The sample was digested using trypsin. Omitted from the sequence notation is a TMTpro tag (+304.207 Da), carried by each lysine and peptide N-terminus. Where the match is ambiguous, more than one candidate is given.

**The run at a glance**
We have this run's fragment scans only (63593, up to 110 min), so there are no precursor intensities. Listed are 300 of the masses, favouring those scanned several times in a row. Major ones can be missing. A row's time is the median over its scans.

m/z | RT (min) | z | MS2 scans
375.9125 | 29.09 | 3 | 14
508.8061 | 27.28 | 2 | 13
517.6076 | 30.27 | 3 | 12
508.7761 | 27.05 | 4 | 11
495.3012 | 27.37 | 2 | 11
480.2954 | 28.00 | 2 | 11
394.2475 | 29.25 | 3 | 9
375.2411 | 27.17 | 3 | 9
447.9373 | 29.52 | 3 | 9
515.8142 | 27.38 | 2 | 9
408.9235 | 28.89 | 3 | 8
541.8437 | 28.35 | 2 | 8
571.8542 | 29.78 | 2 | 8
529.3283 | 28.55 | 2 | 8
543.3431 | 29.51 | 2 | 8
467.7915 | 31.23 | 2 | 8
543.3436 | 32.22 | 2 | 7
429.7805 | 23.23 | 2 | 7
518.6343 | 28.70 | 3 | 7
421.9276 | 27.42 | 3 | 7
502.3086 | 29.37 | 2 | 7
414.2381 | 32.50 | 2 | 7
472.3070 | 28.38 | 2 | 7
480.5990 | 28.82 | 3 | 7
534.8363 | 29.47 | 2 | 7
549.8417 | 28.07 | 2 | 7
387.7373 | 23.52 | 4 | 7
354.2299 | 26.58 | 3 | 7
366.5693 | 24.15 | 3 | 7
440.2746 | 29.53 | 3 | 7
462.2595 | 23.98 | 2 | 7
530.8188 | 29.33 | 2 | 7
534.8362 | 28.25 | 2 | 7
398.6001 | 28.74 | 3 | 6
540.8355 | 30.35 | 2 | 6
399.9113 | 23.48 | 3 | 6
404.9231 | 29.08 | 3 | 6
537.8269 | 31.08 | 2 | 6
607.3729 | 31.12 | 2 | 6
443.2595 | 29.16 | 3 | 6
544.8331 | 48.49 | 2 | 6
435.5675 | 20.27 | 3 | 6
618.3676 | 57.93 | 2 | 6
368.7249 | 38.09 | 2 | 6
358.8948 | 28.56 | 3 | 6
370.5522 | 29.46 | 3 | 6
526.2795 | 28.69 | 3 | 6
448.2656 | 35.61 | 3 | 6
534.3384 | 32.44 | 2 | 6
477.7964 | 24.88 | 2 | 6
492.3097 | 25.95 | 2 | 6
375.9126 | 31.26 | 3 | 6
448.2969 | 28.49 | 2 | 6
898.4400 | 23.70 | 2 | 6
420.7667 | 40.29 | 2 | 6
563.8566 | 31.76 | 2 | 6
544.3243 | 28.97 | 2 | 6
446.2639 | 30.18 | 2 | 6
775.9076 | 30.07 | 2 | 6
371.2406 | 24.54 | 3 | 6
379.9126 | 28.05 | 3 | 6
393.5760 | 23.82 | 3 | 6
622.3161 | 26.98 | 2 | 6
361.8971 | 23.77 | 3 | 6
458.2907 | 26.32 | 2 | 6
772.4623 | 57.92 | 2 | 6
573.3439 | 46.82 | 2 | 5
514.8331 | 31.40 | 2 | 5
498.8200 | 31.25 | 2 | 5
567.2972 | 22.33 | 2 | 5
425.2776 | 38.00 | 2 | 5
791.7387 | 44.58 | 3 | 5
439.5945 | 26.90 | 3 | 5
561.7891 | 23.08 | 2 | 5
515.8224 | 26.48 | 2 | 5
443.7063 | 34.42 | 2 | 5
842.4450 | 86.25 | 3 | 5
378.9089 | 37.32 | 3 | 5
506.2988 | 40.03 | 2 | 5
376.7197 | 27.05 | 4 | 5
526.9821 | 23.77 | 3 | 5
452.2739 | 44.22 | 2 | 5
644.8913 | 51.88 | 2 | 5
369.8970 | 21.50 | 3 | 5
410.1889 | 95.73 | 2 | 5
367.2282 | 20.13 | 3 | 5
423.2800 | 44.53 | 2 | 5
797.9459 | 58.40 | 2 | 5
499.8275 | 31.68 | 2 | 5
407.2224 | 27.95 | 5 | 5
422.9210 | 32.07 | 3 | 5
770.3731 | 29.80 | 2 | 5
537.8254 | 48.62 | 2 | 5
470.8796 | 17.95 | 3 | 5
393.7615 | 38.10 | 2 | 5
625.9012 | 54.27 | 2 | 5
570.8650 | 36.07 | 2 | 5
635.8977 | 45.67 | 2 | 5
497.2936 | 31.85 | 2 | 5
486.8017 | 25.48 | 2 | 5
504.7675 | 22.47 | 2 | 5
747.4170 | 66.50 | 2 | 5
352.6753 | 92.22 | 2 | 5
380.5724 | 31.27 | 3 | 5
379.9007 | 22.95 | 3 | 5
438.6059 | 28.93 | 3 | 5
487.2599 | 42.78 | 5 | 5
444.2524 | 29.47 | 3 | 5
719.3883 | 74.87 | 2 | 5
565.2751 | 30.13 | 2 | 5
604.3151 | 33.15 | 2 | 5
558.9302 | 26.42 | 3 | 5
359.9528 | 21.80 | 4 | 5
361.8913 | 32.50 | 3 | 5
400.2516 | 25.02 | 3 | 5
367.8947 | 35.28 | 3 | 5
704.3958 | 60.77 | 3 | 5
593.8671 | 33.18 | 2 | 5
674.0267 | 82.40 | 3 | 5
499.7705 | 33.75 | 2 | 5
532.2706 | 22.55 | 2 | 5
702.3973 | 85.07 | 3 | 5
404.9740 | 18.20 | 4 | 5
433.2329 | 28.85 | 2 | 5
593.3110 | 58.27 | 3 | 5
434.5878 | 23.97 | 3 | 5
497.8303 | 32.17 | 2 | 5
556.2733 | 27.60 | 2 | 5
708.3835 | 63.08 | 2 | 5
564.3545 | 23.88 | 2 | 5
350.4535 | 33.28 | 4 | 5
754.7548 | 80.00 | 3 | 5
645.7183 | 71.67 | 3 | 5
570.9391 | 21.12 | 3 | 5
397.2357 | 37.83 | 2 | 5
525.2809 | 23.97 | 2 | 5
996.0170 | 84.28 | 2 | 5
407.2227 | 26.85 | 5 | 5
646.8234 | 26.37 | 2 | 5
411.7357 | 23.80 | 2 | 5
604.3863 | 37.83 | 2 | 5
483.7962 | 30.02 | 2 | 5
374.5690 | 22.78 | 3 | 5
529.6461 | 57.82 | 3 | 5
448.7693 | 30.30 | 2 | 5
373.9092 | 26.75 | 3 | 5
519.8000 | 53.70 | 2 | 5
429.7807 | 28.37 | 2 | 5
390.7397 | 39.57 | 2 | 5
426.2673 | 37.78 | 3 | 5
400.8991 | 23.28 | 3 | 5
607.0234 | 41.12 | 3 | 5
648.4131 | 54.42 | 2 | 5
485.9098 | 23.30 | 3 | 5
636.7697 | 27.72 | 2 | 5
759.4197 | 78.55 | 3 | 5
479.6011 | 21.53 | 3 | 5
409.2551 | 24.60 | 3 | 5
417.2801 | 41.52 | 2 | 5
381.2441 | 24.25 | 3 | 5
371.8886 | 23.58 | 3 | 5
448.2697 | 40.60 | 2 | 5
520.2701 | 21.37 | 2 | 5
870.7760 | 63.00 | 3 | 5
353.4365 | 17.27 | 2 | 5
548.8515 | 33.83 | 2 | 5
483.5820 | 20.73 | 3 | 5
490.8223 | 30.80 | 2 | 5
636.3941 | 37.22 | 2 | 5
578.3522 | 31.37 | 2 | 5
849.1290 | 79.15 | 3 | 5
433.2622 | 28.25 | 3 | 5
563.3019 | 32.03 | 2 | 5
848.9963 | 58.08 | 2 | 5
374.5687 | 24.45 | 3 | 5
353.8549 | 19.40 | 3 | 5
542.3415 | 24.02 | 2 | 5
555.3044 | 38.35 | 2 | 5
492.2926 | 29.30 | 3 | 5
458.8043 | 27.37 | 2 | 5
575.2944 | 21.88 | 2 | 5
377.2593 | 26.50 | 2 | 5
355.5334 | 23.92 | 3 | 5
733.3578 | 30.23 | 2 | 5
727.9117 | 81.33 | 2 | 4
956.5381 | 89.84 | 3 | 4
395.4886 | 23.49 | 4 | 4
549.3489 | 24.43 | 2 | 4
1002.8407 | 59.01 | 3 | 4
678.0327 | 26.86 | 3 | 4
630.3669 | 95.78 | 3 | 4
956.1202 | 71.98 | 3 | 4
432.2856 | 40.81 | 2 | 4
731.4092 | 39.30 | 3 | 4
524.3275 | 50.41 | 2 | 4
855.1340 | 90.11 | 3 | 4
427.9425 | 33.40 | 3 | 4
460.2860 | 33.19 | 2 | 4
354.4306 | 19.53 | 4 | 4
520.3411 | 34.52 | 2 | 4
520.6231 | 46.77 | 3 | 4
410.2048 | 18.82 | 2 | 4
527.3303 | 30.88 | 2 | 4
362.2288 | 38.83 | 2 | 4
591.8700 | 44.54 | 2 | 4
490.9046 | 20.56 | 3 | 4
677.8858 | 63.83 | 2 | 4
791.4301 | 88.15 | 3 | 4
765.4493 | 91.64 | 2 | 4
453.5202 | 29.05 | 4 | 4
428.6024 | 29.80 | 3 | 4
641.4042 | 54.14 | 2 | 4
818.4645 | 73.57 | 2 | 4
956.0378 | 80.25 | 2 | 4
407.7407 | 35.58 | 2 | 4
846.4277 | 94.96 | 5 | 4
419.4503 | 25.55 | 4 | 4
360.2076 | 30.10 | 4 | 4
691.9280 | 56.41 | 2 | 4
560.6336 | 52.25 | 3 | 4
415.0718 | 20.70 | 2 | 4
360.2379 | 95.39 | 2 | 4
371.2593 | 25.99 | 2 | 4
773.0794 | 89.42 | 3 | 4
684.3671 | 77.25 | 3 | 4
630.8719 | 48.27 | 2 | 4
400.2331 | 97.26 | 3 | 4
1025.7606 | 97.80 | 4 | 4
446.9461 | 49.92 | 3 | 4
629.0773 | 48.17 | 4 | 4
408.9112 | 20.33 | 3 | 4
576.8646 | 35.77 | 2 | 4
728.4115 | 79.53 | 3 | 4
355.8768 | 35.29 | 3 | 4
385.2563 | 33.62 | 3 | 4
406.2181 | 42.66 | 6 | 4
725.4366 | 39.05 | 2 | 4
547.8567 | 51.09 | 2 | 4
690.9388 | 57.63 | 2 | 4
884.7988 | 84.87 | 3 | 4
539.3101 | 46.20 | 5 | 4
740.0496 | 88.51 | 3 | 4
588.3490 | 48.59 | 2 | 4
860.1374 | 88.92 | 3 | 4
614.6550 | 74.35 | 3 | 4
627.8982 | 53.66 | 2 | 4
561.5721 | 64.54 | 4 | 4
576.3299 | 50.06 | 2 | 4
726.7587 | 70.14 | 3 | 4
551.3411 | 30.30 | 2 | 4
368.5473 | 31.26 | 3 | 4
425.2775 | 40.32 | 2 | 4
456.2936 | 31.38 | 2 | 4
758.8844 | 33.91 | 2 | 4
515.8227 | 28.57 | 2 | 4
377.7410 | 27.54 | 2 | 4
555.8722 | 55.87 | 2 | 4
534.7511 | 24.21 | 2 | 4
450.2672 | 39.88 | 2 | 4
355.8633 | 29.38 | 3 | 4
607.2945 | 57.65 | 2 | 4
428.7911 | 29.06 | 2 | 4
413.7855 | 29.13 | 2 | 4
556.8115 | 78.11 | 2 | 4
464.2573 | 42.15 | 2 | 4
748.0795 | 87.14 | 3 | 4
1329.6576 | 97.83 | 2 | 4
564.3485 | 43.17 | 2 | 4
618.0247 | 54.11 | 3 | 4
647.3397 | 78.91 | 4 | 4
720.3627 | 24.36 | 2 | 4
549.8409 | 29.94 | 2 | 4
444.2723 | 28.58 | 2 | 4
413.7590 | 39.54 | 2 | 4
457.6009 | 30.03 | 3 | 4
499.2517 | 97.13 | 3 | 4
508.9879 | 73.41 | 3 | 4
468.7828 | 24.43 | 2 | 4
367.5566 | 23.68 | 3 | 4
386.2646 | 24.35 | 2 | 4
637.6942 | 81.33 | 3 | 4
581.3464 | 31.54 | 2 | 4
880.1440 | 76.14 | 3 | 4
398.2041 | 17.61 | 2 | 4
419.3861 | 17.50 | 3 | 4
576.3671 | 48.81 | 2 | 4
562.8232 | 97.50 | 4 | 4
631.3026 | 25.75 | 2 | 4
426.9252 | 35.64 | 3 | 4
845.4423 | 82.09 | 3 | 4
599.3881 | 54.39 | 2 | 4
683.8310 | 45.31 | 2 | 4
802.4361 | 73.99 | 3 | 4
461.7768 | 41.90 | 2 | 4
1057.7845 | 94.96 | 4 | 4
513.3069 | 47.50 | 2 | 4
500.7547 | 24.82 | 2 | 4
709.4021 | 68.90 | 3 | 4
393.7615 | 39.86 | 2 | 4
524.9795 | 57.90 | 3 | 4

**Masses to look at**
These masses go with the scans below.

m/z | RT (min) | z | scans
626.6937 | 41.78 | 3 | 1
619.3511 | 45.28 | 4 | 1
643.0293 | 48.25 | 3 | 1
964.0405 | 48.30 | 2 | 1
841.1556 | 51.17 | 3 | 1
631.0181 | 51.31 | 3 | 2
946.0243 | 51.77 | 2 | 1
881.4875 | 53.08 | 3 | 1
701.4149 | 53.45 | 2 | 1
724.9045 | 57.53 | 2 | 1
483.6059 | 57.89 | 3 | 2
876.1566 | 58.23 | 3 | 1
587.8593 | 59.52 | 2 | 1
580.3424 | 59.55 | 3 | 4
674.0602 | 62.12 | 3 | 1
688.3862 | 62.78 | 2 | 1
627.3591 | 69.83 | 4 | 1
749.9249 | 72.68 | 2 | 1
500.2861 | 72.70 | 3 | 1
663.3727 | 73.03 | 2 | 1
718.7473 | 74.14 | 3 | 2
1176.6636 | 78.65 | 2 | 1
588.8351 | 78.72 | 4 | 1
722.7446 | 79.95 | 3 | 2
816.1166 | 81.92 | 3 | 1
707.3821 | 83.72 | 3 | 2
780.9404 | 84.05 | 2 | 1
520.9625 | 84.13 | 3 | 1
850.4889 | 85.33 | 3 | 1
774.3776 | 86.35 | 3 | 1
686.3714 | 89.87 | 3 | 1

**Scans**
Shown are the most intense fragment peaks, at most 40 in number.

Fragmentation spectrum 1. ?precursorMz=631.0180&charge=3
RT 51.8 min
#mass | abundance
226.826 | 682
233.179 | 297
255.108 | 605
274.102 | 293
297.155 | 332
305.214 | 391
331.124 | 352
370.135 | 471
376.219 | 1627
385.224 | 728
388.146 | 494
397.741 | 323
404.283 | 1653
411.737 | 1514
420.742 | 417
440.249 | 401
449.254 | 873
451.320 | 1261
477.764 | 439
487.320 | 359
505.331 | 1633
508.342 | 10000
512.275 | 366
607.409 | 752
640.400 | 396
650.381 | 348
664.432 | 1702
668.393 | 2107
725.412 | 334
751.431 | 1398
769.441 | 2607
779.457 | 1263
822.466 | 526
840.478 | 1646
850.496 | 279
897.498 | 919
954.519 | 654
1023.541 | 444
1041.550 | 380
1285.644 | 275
Top hit: VTYTAGGSADGVGK - 0.99
Assigned peaks:
* 274.102 = internal SAD
* 305.214 = cleaved tag
* 331.124 = internal GSAD
* 404.283 = b1
* 451.320 = y1
* 487.320 = b2-H2O
* 505.331 = b2
* 508.342 = y2
* 607.409 = y3
* 640.400 = a3
* 650.381 = b3-H2O
* 664.432 = y4
* 668.393 = b3
* 751.431 = b4-H2O
* 769.441 = b4
* 779.457 = y5
* 822.466 = b5-H2O
* 840.478 = b5
* 850.496 = y6
* 897.498 = b6
* 954.519 = b7
* 1023.541 = b8-H2O
* 1041.550 = b8

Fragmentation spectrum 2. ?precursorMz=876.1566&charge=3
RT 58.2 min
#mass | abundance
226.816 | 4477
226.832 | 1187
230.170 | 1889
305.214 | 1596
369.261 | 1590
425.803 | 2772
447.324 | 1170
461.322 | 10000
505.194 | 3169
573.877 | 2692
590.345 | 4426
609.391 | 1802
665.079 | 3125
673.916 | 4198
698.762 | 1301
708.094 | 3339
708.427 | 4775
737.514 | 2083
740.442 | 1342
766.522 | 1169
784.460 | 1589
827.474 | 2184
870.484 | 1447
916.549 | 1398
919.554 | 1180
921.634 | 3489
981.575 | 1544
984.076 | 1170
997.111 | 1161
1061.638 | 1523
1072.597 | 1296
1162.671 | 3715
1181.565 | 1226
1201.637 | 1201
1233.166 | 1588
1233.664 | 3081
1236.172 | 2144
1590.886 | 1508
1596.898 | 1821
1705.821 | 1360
Top hit: KLAPQAEVKDEPMEE - 0.99
Assigned peaks:
* 305.214 = cleaved tag
* 369.261 = b1++
* 425.803 = b2++
* 461.322 = b3++
* 505.194 = y4
* 573.877 = b5++
* 609.391 = b6++
* 673.916 = b7++
* 737.514 = b1
* 870.484 = prec-NH3+++
* 921.634 = b3
* 997.111 = b10++
* 1061.638 = b11++
* 1181.565 = y7
* 1705.821 = y12

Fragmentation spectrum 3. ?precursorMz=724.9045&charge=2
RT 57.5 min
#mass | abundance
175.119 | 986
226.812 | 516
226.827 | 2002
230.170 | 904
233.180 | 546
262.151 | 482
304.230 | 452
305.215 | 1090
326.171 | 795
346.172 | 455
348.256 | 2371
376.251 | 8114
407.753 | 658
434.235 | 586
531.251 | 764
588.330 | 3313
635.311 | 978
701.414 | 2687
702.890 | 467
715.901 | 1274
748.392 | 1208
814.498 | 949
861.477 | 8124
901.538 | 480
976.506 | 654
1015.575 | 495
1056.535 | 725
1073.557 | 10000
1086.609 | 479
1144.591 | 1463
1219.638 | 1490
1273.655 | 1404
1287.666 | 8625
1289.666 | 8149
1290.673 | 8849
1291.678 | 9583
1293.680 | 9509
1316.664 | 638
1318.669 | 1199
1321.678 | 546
Top hit: APDILSNATSR - 0.99
Assigned peaks:
* 175.119 = y1
* 262.151 = y2
* 305.215 = cleaved tag
* 326.171 = internal PDI
* 346.172 = y3-NH3
* 348.256 = a1
* 376.251 = b1
* 434.235 = y4
* 531.251 = y5-NH3
* 588.330 = b3
* 635.311 = y6
* 701.414 = b4
* 715.901 = prec-H2O++
* 748.392 = y7
* 814.498 = b5
* 861.477 = y8
* 901.538 = b6
* 976.506 = y9
* 1015.575 = b7
* 1056.535 = y10-NH3
* 1073.557 = y10
* 1086.609 = b8

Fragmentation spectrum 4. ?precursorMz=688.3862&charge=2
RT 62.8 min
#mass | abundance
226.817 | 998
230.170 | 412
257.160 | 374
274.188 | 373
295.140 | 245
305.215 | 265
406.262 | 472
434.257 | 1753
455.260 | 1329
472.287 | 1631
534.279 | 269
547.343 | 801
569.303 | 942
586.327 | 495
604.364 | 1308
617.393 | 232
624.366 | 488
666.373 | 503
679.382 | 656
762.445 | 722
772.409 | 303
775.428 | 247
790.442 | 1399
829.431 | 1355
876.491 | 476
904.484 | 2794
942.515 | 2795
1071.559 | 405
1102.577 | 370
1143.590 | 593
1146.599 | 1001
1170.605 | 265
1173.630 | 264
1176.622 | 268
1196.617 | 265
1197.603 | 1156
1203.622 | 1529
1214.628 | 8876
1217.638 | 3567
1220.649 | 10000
Top hit: ELGWNPTVR - 0.99
Assigned peaks:
* 257.160 = y2-NH3
* 274.188 = y2
* 305.215 = cleaved tag
* 406.262 = a1
* 434.257 = b1
* 455.260 = y4-NH3
* 472.287 = y4
* 547.343 = b2
* 569.303 = y5-NH3
* 586.327 = y5
* 604.364 = b3
* 679.382 = prec-H2O++
* 762.445 = a4
* 772.409 = y6
* 790.442 = b4
* 829.431 = y7
* 876.491 = a5
* 904.484 = b5
* 942.515 = y8
* 1102.577 = b7

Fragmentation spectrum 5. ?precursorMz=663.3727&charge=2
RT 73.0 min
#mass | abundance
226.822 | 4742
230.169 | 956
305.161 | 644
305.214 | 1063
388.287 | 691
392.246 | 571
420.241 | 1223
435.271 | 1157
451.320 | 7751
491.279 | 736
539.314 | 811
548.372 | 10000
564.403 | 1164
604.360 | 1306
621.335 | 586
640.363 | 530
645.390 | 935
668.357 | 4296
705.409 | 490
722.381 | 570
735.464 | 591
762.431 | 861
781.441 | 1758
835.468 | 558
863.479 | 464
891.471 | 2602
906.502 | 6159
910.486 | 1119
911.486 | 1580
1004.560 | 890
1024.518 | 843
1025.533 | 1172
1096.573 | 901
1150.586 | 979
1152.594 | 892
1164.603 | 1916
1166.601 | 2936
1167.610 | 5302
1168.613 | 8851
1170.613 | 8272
Top hit: DALTGELFR - 0.99
Assigned peaks:
* 305.161 = y2-NH3
* 305.214 = cleaved tag
* 392.246 = a1
* 420.241 = b1
* 435.271 = y3
* 491.279 = b2
* 604.360 = b3
* 621.335 = y5
* 705.409 = b4
* 722.381 = y6
* 762.431 = b5
* 835.468 = y7
* 863.479 = a6
* 891.471 = b6
* 906.502 = y8
* 1004.560 = b7
Probably mixed in: SFEIENLNGNIK, 3+, precursor 662.71. Ions: y1 451.320, b2 539.314, y2 564.403, b3 668.357, y4 735.464, b4 781.441, b5 910.486

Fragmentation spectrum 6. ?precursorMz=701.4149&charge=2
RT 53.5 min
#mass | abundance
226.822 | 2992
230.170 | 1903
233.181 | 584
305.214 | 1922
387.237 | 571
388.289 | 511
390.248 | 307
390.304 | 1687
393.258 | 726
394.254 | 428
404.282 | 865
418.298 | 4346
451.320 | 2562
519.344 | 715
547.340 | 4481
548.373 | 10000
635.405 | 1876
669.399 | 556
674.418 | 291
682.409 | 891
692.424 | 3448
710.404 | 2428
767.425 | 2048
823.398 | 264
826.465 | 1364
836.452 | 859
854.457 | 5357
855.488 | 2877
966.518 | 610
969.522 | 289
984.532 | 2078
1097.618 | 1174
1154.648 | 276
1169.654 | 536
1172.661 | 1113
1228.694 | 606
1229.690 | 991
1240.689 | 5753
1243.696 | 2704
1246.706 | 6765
Top hit: LEYGSPK - 0.99
Assigned peaks:
* 305.214 = cleaved tag
* 390.304 = a1
* 418.298 = b1
* 451.320 = y1
* 519.344 = a2
* 547.340 = b2
* 548.373 = y2
* 635.405 = y3
* 674.418 = y4-H2O
* 682.409 = a3
* 692.424 = y4
* 710.404 = b3
* 767.425 = b4
* 826.465 = a5
* 836.452 = b5-H2O
* 854.457 = b5
* 855.488 = y5
* 966.518 = y6-H2O
* 984.532 = y6

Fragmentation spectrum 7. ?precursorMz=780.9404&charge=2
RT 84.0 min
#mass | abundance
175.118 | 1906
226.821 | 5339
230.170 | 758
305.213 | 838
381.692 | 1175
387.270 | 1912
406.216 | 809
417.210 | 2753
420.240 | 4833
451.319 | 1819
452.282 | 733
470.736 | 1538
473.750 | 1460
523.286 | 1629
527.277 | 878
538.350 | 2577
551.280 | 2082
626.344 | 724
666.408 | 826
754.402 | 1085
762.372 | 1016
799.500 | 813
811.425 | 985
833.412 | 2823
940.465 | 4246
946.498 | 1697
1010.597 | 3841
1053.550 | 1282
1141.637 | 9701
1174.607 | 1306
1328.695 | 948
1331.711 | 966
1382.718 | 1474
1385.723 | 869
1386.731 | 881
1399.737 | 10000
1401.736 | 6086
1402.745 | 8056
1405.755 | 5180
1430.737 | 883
Top hit: DMPNALVEVLR - 0.99
Assigned peaks:
* 175.118 = y1
* 305.213 = cleaved tag
* 387.270 = y3
* 420.240 = b1
* 523.286 = a2
* 551.280 = b2
* 762.372 = b4
* 799.500 = y7
* 833.412 = b5
* 946.498 = b6
* 1010.597 = y9
* 1141.637 = y10
* 1174.607 = b8
Probably mixed in: FSSQGEIVAALQEQGFDNINQSK, 4+, precursor 780.41. Ions: y1 451.319, y2 538.350, b3 626.344, y3 666.408, b4 754.402, b5 811.425, b6 940.465, b7 1053.550

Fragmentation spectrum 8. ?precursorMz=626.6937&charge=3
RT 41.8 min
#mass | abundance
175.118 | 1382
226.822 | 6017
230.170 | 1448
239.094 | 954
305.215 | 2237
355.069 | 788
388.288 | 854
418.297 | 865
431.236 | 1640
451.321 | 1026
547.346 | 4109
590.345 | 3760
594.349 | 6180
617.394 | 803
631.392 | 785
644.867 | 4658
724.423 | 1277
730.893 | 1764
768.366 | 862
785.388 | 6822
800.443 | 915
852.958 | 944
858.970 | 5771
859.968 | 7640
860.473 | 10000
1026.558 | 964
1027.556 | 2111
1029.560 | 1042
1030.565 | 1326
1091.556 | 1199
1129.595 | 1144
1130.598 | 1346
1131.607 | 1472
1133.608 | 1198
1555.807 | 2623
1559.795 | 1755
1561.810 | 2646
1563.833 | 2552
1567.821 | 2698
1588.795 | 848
Top hit: LGDAKPAGEQQR - 0.99
Assigned peaks:
* 175.118 = y1
* 305.215 = cleaved tag
* 418.297 = b1
* 431.236 = y3
* 547.346 = b5++
* 590.345 = b3
* 631.392 = b7++
* 644.867 = y9++
* 724.423 = b9++
* 730.893 = y11++
* 768.366 = y7-NH3
* 785.388 = y7

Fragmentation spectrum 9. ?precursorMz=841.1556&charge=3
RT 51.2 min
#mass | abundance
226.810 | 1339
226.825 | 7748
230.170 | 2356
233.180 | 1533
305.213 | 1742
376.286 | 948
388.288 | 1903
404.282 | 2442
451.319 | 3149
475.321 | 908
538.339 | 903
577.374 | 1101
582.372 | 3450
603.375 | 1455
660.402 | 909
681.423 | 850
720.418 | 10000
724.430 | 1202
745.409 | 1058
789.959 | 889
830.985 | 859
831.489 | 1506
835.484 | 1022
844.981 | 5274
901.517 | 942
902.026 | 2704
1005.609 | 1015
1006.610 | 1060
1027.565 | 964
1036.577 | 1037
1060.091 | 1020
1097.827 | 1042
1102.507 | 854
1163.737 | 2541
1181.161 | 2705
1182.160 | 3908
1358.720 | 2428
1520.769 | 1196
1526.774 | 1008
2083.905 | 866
Top hit: VAQGAKPGEGGQLPGDK - 0.99
Assigned peaks:
* 305.213 = cleaved tag
* 376.286 = a1
* 404.282 = b1
* 451.319 = y1
* 475.321 = b2
* 582.372 = b6++
* 603.375 = b3
* 660.402 = b4
* 720.418 = y4
* 835.484 = prec-NH3+++
* 844.981 = b12++
* 901.517 = b13++
* 1027.565 = b16-NH3++
* 1163.737 = b6
* 1358.720 = y11

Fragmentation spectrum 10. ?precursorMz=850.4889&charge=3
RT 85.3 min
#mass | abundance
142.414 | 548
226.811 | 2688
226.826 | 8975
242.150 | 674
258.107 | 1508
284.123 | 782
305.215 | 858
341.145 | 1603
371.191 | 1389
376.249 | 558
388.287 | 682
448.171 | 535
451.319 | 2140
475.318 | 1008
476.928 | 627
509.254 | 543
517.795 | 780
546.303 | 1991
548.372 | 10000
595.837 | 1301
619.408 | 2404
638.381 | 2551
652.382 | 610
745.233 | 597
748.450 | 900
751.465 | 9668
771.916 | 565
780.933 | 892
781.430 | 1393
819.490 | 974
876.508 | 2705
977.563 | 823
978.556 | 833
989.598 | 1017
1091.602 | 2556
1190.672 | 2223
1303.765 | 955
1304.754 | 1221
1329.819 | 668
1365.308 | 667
Top hit: GIYLPEGGVIQEIGAEAPK - 0.99
Assigned peaks:
* 242.150 = internal IQ
* 258.107 = internal QE
* 284.123 = internal PEG
* 305.215 = cleaved tag
* 341.145 = internal PEGG
* 371.191 = internal IQE
* 451.319 = y1
* 475.318 = b2
* 548.372 = y2
* 619.408 = y3
* 638.381 = b3
* 748.450 = y4
* 751.465 = b4
* 819.490 = y5
* 876.508 = y6
* 977.563 = b6
* 989.598 = y7
* 1091.602 = b8
* 1190.672 = b9
* 1303.765 = b10

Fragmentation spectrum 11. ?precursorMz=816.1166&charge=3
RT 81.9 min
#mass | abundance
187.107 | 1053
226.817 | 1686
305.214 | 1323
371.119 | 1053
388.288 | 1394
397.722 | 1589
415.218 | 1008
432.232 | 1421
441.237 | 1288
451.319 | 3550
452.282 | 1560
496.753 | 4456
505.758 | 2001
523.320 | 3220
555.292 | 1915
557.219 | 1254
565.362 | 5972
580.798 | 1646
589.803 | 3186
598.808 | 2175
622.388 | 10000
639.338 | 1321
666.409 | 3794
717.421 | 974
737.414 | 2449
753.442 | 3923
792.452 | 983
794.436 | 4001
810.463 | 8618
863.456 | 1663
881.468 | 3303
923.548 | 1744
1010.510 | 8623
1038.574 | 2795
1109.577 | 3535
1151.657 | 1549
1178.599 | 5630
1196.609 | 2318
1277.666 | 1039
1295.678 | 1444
Top hit: FAVN[Deamidated]GSEVSVIDLGSTNK - 0.99
Assigned peaks:
* 187.107 = internal VS
* 305.214 = cleaved tag
* 415.218 = internal EVSV
* 451.319 = y1
* 452.282 = b1
* 523.320 = b2
* 565.362 = y2
* 622.388 = b3
* 666.409 = y3
* 737.414 = b4
* 753.442 = y4
* 792.452 = y5-H2O
* 794.436 = b5
* 810.463 = y5
* 863.456 = b6-H2O
* 881.468 = b6
* 923.548 = y6
* 1010.510 = b7
* 1038.574 = y7
* 1109.577 = b8
* 1151.657 = y8
* 1178.599 = b9-H2O
* 1196.609 = b9
* 1277.666 = b10-H2O
* 1295.678 = b10

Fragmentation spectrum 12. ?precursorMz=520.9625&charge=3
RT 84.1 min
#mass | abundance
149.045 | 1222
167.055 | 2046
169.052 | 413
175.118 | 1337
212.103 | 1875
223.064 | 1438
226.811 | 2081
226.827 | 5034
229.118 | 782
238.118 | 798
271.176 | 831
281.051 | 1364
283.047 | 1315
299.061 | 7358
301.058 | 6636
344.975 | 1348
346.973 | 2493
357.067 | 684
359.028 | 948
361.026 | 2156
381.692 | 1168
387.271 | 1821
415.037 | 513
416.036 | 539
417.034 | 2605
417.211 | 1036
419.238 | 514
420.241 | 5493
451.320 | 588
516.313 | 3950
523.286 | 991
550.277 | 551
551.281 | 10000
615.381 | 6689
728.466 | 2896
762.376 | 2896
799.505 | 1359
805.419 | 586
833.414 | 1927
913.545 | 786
The same neutral mass as scan 7, at another charge and at about the same time. The peaks in common include that scan's b1, b2, b4, b5, y1, y3 and y7.
Top hit: DMPNALVEVLR - 0.99
Assigned peaks:
* 175.118 = y1
* 212.103 = internal PN
* 229.118 = internal VE
* 271.176 = y2-NH3
* 387.271 = y3
* 420.241 = b1
* 516.313 = y4
* 523.286 = a2
* 551.281 = b2
* 615.381 = y5
* 728.466 = y6
* 762.376 = b4
* 799.505 = y7
* 805.419 = a5
* 833.414 = b5
* 913.545 = y8

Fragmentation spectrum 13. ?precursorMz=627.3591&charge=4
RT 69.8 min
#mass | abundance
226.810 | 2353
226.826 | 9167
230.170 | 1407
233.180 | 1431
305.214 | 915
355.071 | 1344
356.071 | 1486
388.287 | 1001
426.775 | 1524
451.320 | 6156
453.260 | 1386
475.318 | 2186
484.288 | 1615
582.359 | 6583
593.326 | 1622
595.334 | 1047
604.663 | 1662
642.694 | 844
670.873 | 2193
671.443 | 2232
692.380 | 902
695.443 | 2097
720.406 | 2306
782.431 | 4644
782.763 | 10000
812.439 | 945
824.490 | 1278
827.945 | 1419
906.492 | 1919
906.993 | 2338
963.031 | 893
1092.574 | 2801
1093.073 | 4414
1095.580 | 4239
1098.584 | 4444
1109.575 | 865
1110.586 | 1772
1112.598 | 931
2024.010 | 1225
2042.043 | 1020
Top hit: KDDFSRVPEELMK - 0.99
Assigned peaks:
* 305.214 = cleaved tag
* 426.775 = b2++
* 451.320 = y1
* 453.260 = b6+++
* 484.288 = b3++
* 582.359 = y2
* 604.663 = b10+++
* 670.873 = b6-NH3++
* 695.443 = y3
* 720.406 = b7-NH3++
* 824.490 = y4
* 827.945 = y11++
* 906.492 = b10++
* 906.993 = b10++ 13C
* 963.031 = b11++

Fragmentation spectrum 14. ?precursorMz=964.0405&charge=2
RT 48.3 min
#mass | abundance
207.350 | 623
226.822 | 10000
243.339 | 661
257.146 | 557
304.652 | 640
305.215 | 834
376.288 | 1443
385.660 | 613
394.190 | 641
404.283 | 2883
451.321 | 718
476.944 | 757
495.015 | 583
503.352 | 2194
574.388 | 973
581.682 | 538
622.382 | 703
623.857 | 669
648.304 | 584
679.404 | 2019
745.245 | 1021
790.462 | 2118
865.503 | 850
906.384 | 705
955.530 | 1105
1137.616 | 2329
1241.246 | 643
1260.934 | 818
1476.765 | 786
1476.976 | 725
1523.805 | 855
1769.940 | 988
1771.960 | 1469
Top hit: VVATDGTNSVGGNK - 0.99
Assigned peaks:
* 305.215 = cleaved tag
* 376.288 = a1
* 404.283 = b1
* 451.321 = y1
* 503.352 = b2
* 574.388 = b3
* 622.382 = y3
* 679.404 = y4
* 790.462 = b5
* 865.503 = y6
* 955.530 = prec-NH3++
* 1137.616 = y9
* 1476.765 = b13
* 1523.805 = y13

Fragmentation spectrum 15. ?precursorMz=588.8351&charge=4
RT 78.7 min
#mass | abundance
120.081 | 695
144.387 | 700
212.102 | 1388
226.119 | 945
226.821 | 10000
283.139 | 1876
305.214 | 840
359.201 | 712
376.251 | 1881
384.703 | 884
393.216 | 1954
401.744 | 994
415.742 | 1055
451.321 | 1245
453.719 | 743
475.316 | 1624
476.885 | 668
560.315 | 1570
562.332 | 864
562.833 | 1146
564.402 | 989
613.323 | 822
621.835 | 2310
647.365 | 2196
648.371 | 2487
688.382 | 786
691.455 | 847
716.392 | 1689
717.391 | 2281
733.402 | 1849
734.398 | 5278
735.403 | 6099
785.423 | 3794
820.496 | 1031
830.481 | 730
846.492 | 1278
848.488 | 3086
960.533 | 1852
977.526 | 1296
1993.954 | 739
Top hit: LEEGLNPNAILVPQQGVTR - 0.90
Assigned peaks:
* 283.139 = internal PNA
* 305.214 = cleaved tag
* 384.703 = y7-NH3++
* 393.216 = y7++
* 560.315 = y5
* 648.371 = y12++
* 688.382 = y6
* 733.402 = b4
* 785.423 = y7
* 846.492 = b5
* 960.533 = b6

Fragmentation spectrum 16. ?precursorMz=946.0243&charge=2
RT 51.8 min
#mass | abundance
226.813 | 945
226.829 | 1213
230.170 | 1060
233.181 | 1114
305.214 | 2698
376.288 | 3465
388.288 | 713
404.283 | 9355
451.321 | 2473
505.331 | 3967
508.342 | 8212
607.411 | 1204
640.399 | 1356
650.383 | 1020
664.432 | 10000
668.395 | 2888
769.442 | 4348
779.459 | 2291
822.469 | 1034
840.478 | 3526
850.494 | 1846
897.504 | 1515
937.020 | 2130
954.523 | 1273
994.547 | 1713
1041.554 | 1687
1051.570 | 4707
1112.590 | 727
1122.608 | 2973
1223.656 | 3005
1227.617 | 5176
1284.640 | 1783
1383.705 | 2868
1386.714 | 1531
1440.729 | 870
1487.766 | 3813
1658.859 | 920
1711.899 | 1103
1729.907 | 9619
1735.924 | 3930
Same neutral mass as scan 1, at another charge and at about the same time. Recurring here: scan 1's b7, b8, y1, y2, y3, y4, y5 and y6.
Top hit: VTYTAGGSADGVGK - 0.99
Assigned peaks:
* 305.214 = cleaved tag
* 376.288 = a1
* 404.283 = b1
* 451.321 = y1
* 505.331 = b2
* 508.342 = y2
* 607.411 = y3
* 640.399 = a3
* 650.383 = b3-H2O
* 664.432 = y4
* 668.395 = b3
* 769.442 = b4
* 779.459 = y5
* 822.469 = b5-H2O
* 840.478 = b5
* 850.494 = y6
* 897.504 = b6
* 937.020 = prec-H2O++
* 954.523 = b7
* 994.547 = y8
* 1041.554 = b8
* 1051.570 = y9
* 1112.590 = b9
* 1122.608 = y10
* 1223.656 = y11
* 1227.617 = b10
* 1284.640 = b11
* 1383.705 = b12
* 1386.714 = y12
* 1440.729 = b13
* 1487.766 = y13

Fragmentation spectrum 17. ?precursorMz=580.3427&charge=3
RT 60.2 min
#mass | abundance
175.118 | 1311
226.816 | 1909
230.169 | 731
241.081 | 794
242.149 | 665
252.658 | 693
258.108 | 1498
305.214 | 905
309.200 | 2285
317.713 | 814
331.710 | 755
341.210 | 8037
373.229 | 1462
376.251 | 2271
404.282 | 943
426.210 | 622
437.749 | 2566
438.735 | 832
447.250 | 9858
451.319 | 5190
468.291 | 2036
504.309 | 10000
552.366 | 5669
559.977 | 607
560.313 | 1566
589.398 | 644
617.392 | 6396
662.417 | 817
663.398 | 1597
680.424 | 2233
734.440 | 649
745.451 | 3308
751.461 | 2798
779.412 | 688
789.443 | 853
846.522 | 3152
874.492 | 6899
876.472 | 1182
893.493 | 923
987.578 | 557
Top hit: AQLAGPVILNPGER - 0.70
Assigned peaks:
* 175.118 = y1
* 242.149 = internal LAG
* 305.214 = cleaved tag
* 376.251 = b1
* 504.309 = b2
* 589.398 = a3
* 617.392 = b3
* 745.451 = b5

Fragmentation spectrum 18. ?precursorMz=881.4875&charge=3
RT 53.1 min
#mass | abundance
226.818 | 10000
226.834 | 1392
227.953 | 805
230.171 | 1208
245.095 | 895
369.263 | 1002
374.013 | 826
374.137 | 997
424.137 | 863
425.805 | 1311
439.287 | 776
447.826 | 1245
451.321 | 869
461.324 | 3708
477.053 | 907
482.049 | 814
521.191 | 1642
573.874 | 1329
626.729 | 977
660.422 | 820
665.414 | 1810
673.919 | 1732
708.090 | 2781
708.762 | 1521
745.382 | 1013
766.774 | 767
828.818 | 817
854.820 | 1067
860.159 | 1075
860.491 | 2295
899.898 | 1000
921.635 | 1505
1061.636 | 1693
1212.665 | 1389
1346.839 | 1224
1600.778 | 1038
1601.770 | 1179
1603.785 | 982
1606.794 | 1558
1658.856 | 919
Relative to scan 2, the neutral mass is about 15.99 Da heavier. Shared peaks include scan 2's b1++, b2++, b3, b3++, b5++, b7++ and b11++. Moved by the same mass: scan 2's y4 to 521.191.
Top hit: KLAPQAEVKDEPM[Oxidation]EE - 0.99
Assigned peaks:
* 369.263 = b1++
* 374.137 = internal EPM[Oxidation]
* 424.137 = y3
* 425.805 = b2++
* 461.324 = b3++
* 521.191 = y4
* 573.874 = b5++
* 665.414 = b7-NH3++
* 673.919 = b7++
* 860.159 = prec-CH4SO+++
* 860.491 = prec-CH4SO+++ 13C
* 921.635 = b3
* 1061.636 = b11++
* 1346.839 = b7

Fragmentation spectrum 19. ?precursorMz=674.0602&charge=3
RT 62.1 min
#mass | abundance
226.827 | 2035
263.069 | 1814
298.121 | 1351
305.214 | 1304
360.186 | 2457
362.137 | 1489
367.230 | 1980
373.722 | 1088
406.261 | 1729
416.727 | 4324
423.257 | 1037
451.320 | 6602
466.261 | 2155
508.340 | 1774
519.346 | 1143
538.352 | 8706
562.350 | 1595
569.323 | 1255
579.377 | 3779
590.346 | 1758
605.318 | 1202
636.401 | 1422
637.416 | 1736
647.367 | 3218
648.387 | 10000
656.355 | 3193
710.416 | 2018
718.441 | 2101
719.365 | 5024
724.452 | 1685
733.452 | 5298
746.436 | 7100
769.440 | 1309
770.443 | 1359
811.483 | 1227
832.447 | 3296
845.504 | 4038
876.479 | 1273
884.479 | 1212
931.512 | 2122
Top hit: N[Deamidated]GQNLVITAAPGAGK - 0.90; NGQ[Deamidated]NLVITAAPGAGK - 0.05
Too few site-determining ions to place the modification firmly.
Assigned peaks, assuming the first:
* 305.214 = cleaved tag
* 367.230 = y5++
* 451.320 = y1
* 508.340 = y2
* 562.350 = y3-NH3
* 579.377 = y3
* 605.318 = b3
* 636.401 = y4
* 719.365 = b4
* 733.452 = y5
* 832.447 = b5
* 931.512 = b6

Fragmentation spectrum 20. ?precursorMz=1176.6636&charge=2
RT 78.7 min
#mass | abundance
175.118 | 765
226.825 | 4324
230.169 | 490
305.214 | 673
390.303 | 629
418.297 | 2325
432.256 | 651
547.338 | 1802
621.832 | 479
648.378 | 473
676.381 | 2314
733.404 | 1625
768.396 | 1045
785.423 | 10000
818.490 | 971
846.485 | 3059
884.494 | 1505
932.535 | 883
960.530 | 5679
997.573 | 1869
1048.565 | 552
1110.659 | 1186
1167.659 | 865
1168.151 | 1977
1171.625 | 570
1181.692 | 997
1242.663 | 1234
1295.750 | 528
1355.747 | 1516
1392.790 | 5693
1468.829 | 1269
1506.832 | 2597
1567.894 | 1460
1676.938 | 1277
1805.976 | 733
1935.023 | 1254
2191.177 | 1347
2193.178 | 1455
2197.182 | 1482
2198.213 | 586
Same neutral mass as scan 15, at another charge and at about the same time. Recurring here: that scan's b4, b5, b6, y7 and y12++.
Top hit: LEEGLNPNAILVPQQGVTR - 0.99
Assigned peaks:
* 175.118 = y1
* 305.214 = cleaved tag
* 390.303 = a1
* 418.297 = b1
* 432.256 = y4
* 547.338 = b2
* 648.378 = y12++
* 676.381 = b3
* 733.404 = b4
* 768.396 = y7-NH3
* 785.423 = y7
* 818.490 = a5
* 846.485 = b5
* 884.494 = y8
* 932.535 = a6
* 960.530 = b6
* 997.573 = y9
* 1110.659 = y10
* 1167.659 = prec-H2O++
* 1168.151 = prec-NH3++
* 1171.625 = b8
* 1181.692 = y11
* 1242.663 = b9
* 1295.750 = y12
* 1355.747 = b10
* 1392.790 = y13
* 1468.829 = b11
* 1506.832 = y14
* 1567.894 = b12
* 1676.938 = y16
* 1805.976 = y17
* 1935.023 = y18

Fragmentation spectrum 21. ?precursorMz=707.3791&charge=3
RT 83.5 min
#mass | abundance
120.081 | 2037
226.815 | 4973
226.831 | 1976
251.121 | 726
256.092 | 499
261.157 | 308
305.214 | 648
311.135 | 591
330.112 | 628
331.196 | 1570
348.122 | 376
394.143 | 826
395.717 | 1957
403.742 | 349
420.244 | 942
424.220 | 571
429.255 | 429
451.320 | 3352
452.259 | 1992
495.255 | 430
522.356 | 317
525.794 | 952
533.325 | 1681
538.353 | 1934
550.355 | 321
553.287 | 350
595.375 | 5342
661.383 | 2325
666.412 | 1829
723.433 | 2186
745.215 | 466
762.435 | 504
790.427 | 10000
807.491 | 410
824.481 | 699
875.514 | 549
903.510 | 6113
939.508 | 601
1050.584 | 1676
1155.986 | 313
Top hit: DLQEIFMDTGAGSK - 0.99
Assigned peaks:
* 120.081 = imm. F
* 305.214 = cleaved tag
* 330.112 = internal MDT-H2O
* 348.122 = internal MDT
* 394.143 = internal FMD
* 403.742 = y6-H2O++
* 420.244 = b1
* 451.320 = y1
* 533.325 = b2
* 538.353 = y2
* 595.375 = y3
* 661.383 = b3
* 666.412 = y4
* 723.433 = y5
* 762.435 = a4
* 790.427 = b4
* 824.481 = y6
* 875.514 = a5
* 903.510 = b5
* 939.508 = y7
* 1050.584 = b6

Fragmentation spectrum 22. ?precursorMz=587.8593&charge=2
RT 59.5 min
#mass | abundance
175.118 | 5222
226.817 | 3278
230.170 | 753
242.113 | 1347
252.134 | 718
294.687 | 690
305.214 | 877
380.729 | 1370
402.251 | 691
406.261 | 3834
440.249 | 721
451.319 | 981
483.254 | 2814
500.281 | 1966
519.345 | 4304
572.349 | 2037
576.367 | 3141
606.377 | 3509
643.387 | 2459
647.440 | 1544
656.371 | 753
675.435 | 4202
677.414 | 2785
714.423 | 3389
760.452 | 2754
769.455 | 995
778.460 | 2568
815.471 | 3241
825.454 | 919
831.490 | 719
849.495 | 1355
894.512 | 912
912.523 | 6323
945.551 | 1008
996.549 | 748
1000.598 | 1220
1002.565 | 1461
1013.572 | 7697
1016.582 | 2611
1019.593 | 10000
Top hit: TLGVPLDR - 0.99
Assigned peaks:
* 175.118 = y1
* 305.214 = cleaved tag
* 406.261 = b1
* 483.254 = y4-NH3
* 500.281 = y4
* 519.345 = b2
* 576.367 = b3
* 647.440 = a4
* 656.371 = y6
* 675.435 = b4
* 769.455 = y7
* 1000.598 = b7
Probably mixed in: TISATAPTAAGQVLR, 3+, precursor 587.68. Ions: y5 572.349, b3 606.377, y6 643.387, b4 677.414, y7 714.423, b5 778.460, y8 815.471, b6 849.495, y9 912.523

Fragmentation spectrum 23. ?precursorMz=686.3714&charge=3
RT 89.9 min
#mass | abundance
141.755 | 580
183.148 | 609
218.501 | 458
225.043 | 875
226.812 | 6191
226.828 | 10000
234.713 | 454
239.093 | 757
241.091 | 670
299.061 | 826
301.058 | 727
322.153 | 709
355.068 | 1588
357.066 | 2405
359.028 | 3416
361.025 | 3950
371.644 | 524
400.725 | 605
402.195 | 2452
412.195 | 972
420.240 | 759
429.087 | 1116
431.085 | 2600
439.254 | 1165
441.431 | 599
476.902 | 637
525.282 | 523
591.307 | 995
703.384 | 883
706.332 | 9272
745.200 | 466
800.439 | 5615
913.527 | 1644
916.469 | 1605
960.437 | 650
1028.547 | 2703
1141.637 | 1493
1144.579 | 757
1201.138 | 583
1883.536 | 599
Top hit: DNGDPLLDLPWQITR - 0.99
Assigned peaks:
* 400.725 = y6++
* 412.195 = internal PWQ
* 420.240 = b1
* 439.254 = internal DPLL
* 525.282 = internal LPWQ
* 591.307 = b3
* 703.384 = y5
* 706.332 = b4
* 800.439 = y6
* 913.527 = y7
* 916.469 = b6
* 1028.547 = y8
* 1141.637 = y9
* 1144.579 = b8

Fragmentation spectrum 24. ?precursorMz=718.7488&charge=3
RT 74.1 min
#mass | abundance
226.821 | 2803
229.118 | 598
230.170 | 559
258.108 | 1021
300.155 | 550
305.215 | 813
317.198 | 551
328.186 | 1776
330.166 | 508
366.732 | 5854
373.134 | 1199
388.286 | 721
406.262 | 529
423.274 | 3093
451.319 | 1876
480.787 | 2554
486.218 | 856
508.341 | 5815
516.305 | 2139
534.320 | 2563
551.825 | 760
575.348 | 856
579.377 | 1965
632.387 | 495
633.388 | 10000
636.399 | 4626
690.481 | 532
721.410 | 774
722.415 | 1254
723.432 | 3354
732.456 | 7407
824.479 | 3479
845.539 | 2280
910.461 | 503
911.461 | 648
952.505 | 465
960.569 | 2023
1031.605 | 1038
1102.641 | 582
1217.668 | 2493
Top hit: TGAVVLDAADITSGAGK - 0.99
Assigned peaks:
* 229.118 = internal LD
* 258.108 = internal DAA
* 300.155 = internal LDA
* 305.215 = cleaved tag
* 328.186 = internal VLD
* 330.166 = internal DIT
* 373.134 = internal DAAD
* 406.262 = b1
* 451.319 = y1
* 508.341 = y2
* 516.305 = b3-H2O
* 534.320 = b3
* 579.377 = y3
* 633.388 = b4
* 636.399 = y4
* 723.432 = y5
* 732.456 = b5
* 824.479 = y6
* 845.539 = b6
* 960.569 = b7
* 1031.605 = b8
* 1102.641 = b9
* 1217.668 = b10

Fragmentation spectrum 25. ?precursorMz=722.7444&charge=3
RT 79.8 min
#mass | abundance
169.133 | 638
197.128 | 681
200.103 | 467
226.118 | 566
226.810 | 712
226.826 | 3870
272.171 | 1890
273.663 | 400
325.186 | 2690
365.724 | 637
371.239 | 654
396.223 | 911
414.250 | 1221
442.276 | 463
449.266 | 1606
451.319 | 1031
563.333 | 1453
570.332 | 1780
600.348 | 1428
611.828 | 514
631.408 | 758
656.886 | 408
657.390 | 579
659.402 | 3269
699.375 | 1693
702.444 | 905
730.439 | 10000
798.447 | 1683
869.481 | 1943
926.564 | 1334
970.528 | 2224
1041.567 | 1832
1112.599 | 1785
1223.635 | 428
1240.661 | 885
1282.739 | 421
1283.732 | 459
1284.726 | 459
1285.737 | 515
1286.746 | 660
Top hit: SGPLAPVQAATAVEQAVPR - 0.99
Assigned peaks:
* 169.133 = internal PV-CO
* 197.128 = internal PV
* 200.103 = internal QA
* 272.171 = y2
* 325.186 = internal PVQ
* 371.239 = y3
* 396.223 = internal APVQ
* 442.276 = y4
* 449.266 = b2
* 570.332 = y5
* 611.828 = y12-H2O++
* 631.408 = a4
* 659.402 = b4
* 699.375 = y6
* 702.444 = a5
* 730.439 = b5
* 798.447 = y7
* 869.481 = y8
* 926.564 = b7
* 970.528 = y9
* 1041.567 = y10
* 1112.599 = y11
* 1223.635 = y12-NH3
* 1240.661 = y12

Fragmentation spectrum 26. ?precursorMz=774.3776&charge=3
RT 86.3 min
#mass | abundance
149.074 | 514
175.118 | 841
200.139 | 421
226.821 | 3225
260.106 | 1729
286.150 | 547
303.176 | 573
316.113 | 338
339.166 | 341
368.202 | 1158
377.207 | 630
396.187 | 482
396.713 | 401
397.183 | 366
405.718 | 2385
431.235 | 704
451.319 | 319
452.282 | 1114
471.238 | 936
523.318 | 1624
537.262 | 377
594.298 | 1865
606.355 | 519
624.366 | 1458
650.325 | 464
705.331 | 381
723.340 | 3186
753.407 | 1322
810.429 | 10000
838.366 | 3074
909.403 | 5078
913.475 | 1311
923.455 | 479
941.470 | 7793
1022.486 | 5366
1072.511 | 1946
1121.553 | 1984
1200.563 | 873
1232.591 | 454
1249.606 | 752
Top hit: FATEGMMQVLADEYQQR - 0.99
Assigned peaks:
* 175.118 = y1
* 260.106 = internal MQ
* 286.150 = y2-NH3
* 303.176 = y2
* 316.113 = internal ADE
* 431.235 = y3
* 452.282 = b1
* 523.318 = b2
* 594.298 = y4
* 606.355 = b3-H2O
* 624.366 = b3
* 705.331 = y5-H2O
* 723.340 = y5
* 753.407 = b4
* 810.429 = b5
* 838.366 = y6
* 909.403 = y7
* 913.475 = a6
* 923.455 = b6-H2O
* 941.470 = b6
* 1022.486 = y8
* 1072.511 = b7
* 1121.553 = y9
* 1200.563 = b8
* 1232.591 = y10-NH3
* 1249.606 = y10

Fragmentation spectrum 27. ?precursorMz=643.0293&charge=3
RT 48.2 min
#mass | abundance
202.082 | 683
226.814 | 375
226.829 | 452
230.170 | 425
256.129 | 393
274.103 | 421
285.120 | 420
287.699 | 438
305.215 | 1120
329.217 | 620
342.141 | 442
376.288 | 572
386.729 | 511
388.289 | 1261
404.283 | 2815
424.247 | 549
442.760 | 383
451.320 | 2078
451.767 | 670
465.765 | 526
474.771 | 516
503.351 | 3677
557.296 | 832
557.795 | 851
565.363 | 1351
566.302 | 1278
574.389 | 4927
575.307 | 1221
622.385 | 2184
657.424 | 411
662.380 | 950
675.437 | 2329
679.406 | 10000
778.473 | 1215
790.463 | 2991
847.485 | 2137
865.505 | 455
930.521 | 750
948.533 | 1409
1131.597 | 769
The same neutral mass as scan 14, in a different charge state and at about the same time. Shared peaks include that scan's b1, b2, b3, b5, y1, y3, y4 and y6.
Top hit: VVATDGTNSVGGNK - 0.99
Assigned peaks:
* 202.082 = internal NS
* 274.103 = internal TDG
* 305.215 = cleaved tag
* 376.288 = a1
* 404.283 = b1
* 451.320 = y1
* 503.351 = b2
* 565.363 = y2
* 574.389 = b3
* 622.385 = y3
* 657.424 = b4-H2O
* 662.380 = y4-NH3
* 675.437 = b4
* 679.406 = y4
* 778.473 = y5
* 790.463 = b5
* 847.485 = b6
* 865.505 = y6
* 930.521 = b7-H2O
* 948.533 = b7
* 1131.597 = b9-H2O

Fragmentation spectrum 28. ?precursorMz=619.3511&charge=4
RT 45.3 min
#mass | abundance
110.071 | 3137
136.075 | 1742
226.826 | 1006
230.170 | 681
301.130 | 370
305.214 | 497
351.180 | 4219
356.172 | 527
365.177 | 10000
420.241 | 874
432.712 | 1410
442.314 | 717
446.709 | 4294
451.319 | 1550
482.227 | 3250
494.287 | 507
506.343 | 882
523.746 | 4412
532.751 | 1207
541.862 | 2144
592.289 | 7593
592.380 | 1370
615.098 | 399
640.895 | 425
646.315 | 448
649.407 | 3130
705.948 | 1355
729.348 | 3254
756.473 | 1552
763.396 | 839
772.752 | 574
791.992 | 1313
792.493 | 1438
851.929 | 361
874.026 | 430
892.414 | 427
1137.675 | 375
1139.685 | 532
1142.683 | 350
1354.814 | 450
Top hit: DGDHYATLNTAQKK - 0.99
Assigned peaks:
* 110.071 = imm. H
* 136.075 = imm. Y
* 301.130 = internal HY
* 305.214 = cleaved tag
* 356.172 = b4-H2O++
* 365.177 = b4++
* 420.241 = b1
* 442.314 = y2++
* 446.709 = b5++
* 451.319 = y1
* 482.227 = b6++
* 506.343 = y3++
* 523.746 = b7-H2O++
* 532.751 = b7++
* 541.862 = y4++
* 592.289 = b3
* 592.380 = y5++
* 615.098 = prec-NH3++++
* 640.895 = y6-NH3++
* 646.315 = b9++
* 649.407 = y6++
* 705.948 = y7++
* 729.348 = b4
* 756.473 = y8++
* 791.992 = y9++
* 792.493 = y9++ 13C
* 892.414 = b5

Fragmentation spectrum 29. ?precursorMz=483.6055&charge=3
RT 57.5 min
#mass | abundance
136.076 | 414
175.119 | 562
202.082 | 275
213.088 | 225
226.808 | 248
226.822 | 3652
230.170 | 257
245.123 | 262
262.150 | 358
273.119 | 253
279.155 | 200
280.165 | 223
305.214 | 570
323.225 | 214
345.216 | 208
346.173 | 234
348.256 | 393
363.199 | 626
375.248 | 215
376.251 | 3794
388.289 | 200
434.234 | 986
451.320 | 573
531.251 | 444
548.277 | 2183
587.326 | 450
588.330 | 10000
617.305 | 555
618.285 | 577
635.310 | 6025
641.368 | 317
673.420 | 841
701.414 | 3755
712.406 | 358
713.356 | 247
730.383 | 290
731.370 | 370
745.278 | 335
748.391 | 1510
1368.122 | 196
The same neutral mass as scan 3, at another charge and at about the same time. Recurring here: scan 3's b1, b3, b4, y1, y2, y4, y6 and y7.
Top hit: APDILSNATSR - 0.99
Assigned peaks:
* 175.119 = y1
* 202.082 = internal SN
* 213.088 = internal PD
* 245.123 = y2-NH3
* 262.150 = y2
* 273.119 = internal SNA
* 305.214 = cleaved tag
* 346.173 = y3-NH3
* 348.256 = a1
* 363.199 = y3
* 376.251 = b1
* 434.234 = y4
* 531.251 = y5-NH3
* 548.277 = y5
* 588.330 = b3
* 617.305 = y6-H2O
* 618.285 = y6-NH3
* 635.310 = y6
* 673.420 = a4
* 701.414 = b4
* 730.383 = y7-H2O
* 731.370 = y7-NH3
* 748.391 = y7

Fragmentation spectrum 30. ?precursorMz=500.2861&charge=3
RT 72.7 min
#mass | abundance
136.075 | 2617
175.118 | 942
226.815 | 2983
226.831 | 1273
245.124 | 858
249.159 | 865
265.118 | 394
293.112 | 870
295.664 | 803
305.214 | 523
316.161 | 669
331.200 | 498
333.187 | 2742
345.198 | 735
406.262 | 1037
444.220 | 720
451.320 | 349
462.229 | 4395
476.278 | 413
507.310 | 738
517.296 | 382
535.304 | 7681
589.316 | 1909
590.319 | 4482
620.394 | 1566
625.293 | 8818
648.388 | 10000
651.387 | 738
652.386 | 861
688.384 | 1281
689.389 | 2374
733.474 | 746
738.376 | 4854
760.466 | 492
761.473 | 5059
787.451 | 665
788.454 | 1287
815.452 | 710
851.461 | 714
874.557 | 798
Top hit: TELLLYEASR - 0.99
Assigned peaks:
* 136.075 = imm. Y
* 175.118 = y1
* 245.124 = y2-NH3
* 265.118 = internal YE-CO
* 293.112 = internal YE
* 305.214 = cleaved tag
* 316.161 = y3-NH3
* 333.187 = y3
* 406.262 = b1
* 444.220 = y4-H2O
* 462.229 = y4
* 507.310 = a2
* 517.296 = b2-H2O
* 535.304 = b2
* 620.394 = a3
* 625.293 = y5
* 648.388 = b3
* 733.474 = a4
* 738.376 = y6
* 761.473 = b4
* 851.461 = y7
* 874.557 = b5

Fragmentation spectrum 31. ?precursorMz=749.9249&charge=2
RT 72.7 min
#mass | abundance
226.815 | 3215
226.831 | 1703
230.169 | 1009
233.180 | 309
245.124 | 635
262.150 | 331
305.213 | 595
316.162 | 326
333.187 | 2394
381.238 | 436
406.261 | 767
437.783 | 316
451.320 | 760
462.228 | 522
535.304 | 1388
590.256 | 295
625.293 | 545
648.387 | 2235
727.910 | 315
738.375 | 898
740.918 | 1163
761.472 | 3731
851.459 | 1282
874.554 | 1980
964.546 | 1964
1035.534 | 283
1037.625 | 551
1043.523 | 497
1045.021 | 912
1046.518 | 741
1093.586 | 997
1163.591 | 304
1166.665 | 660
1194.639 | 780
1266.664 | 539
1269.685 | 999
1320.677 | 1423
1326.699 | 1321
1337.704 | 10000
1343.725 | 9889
The same neutral mass as scan 30, in a different charge state and at about the same time. The peaks in common include scan 30's b3, b4, b5, y3, y4, y5, y6 and y7.
Top hit: TELLLYEASR - 0.99
Assigned peaks:
* 245.124 = y2-NH3
* 262.150 = y2
* 305.213 = cleaved tag
* 316.162 = y3-NH3
* 333.187 = y3
* 406.261 = b1
* 462.228 = y4
* 535.304 = b2
* 625.293 = y5
* 648.387 = b3
* 738.375 = y6
* 740.918 = prec-H2O++
* 761.472 = b4
* 851.459 = y7
* 874.554 = b5
* 964.546 = y8
* 1037.625 = b6
* 1093.586 = y9
* 1166.665 = b7

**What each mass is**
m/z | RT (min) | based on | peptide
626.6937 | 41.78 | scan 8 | LGDAKPAGEQQR
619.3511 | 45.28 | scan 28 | DGDHYATLNTAQKK
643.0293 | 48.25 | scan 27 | VVATDGTNSVGGNK
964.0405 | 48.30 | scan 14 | VVATDGTNSVGGNK
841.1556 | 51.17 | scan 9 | VAQGAKPGEGGQLPGDK
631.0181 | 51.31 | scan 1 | VTYTAGGSADGVGK
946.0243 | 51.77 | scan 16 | VTYTAGGSADGVGK
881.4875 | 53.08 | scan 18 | KLAPQAEVKDEPM[Oxidation]EE
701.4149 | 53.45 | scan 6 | LEYGSPK
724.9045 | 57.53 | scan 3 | APDILSNATSR
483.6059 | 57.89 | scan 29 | APDILSNATSR
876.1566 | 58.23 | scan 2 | KLAPQAEVKDEPMEE
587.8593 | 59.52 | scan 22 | TLGVPLDR
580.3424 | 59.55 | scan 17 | AQLAGPVILNPGER (uncertain)
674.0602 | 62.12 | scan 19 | N[Deamidated]GQNLVITAAPGAGK (site uncertain)
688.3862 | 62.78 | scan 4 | ELGWNPTVR
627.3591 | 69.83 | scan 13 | KDDFSRVPEELMK
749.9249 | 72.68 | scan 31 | TELLLYEASR
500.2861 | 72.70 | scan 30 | TELLLYEASR
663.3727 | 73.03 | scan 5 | DALTGELFR
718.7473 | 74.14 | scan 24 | TGAVVLDAADITSGAGK
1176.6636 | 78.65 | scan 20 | LEEGLNPNAILVPQQGVTR
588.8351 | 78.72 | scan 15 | LEEGLNPNAILVPQQGVTR
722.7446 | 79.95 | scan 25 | SGPLAPVQAATAVEQAVPR
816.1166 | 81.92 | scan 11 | FAVN[Deamidated]GSEVSVIDLGSTNK
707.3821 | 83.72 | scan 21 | DLQEIFMDTGAGSK
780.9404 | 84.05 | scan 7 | DMPNALVEVLR
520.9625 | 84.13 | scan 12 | DMPNALVEVLR
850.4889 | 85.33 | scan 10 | GIYLPEGGVIQEIGAEAPK
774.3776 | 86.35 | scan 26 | FATEGMMQVLADEYQQR
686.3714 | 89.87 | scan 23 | DNGDPLLDLPWQITR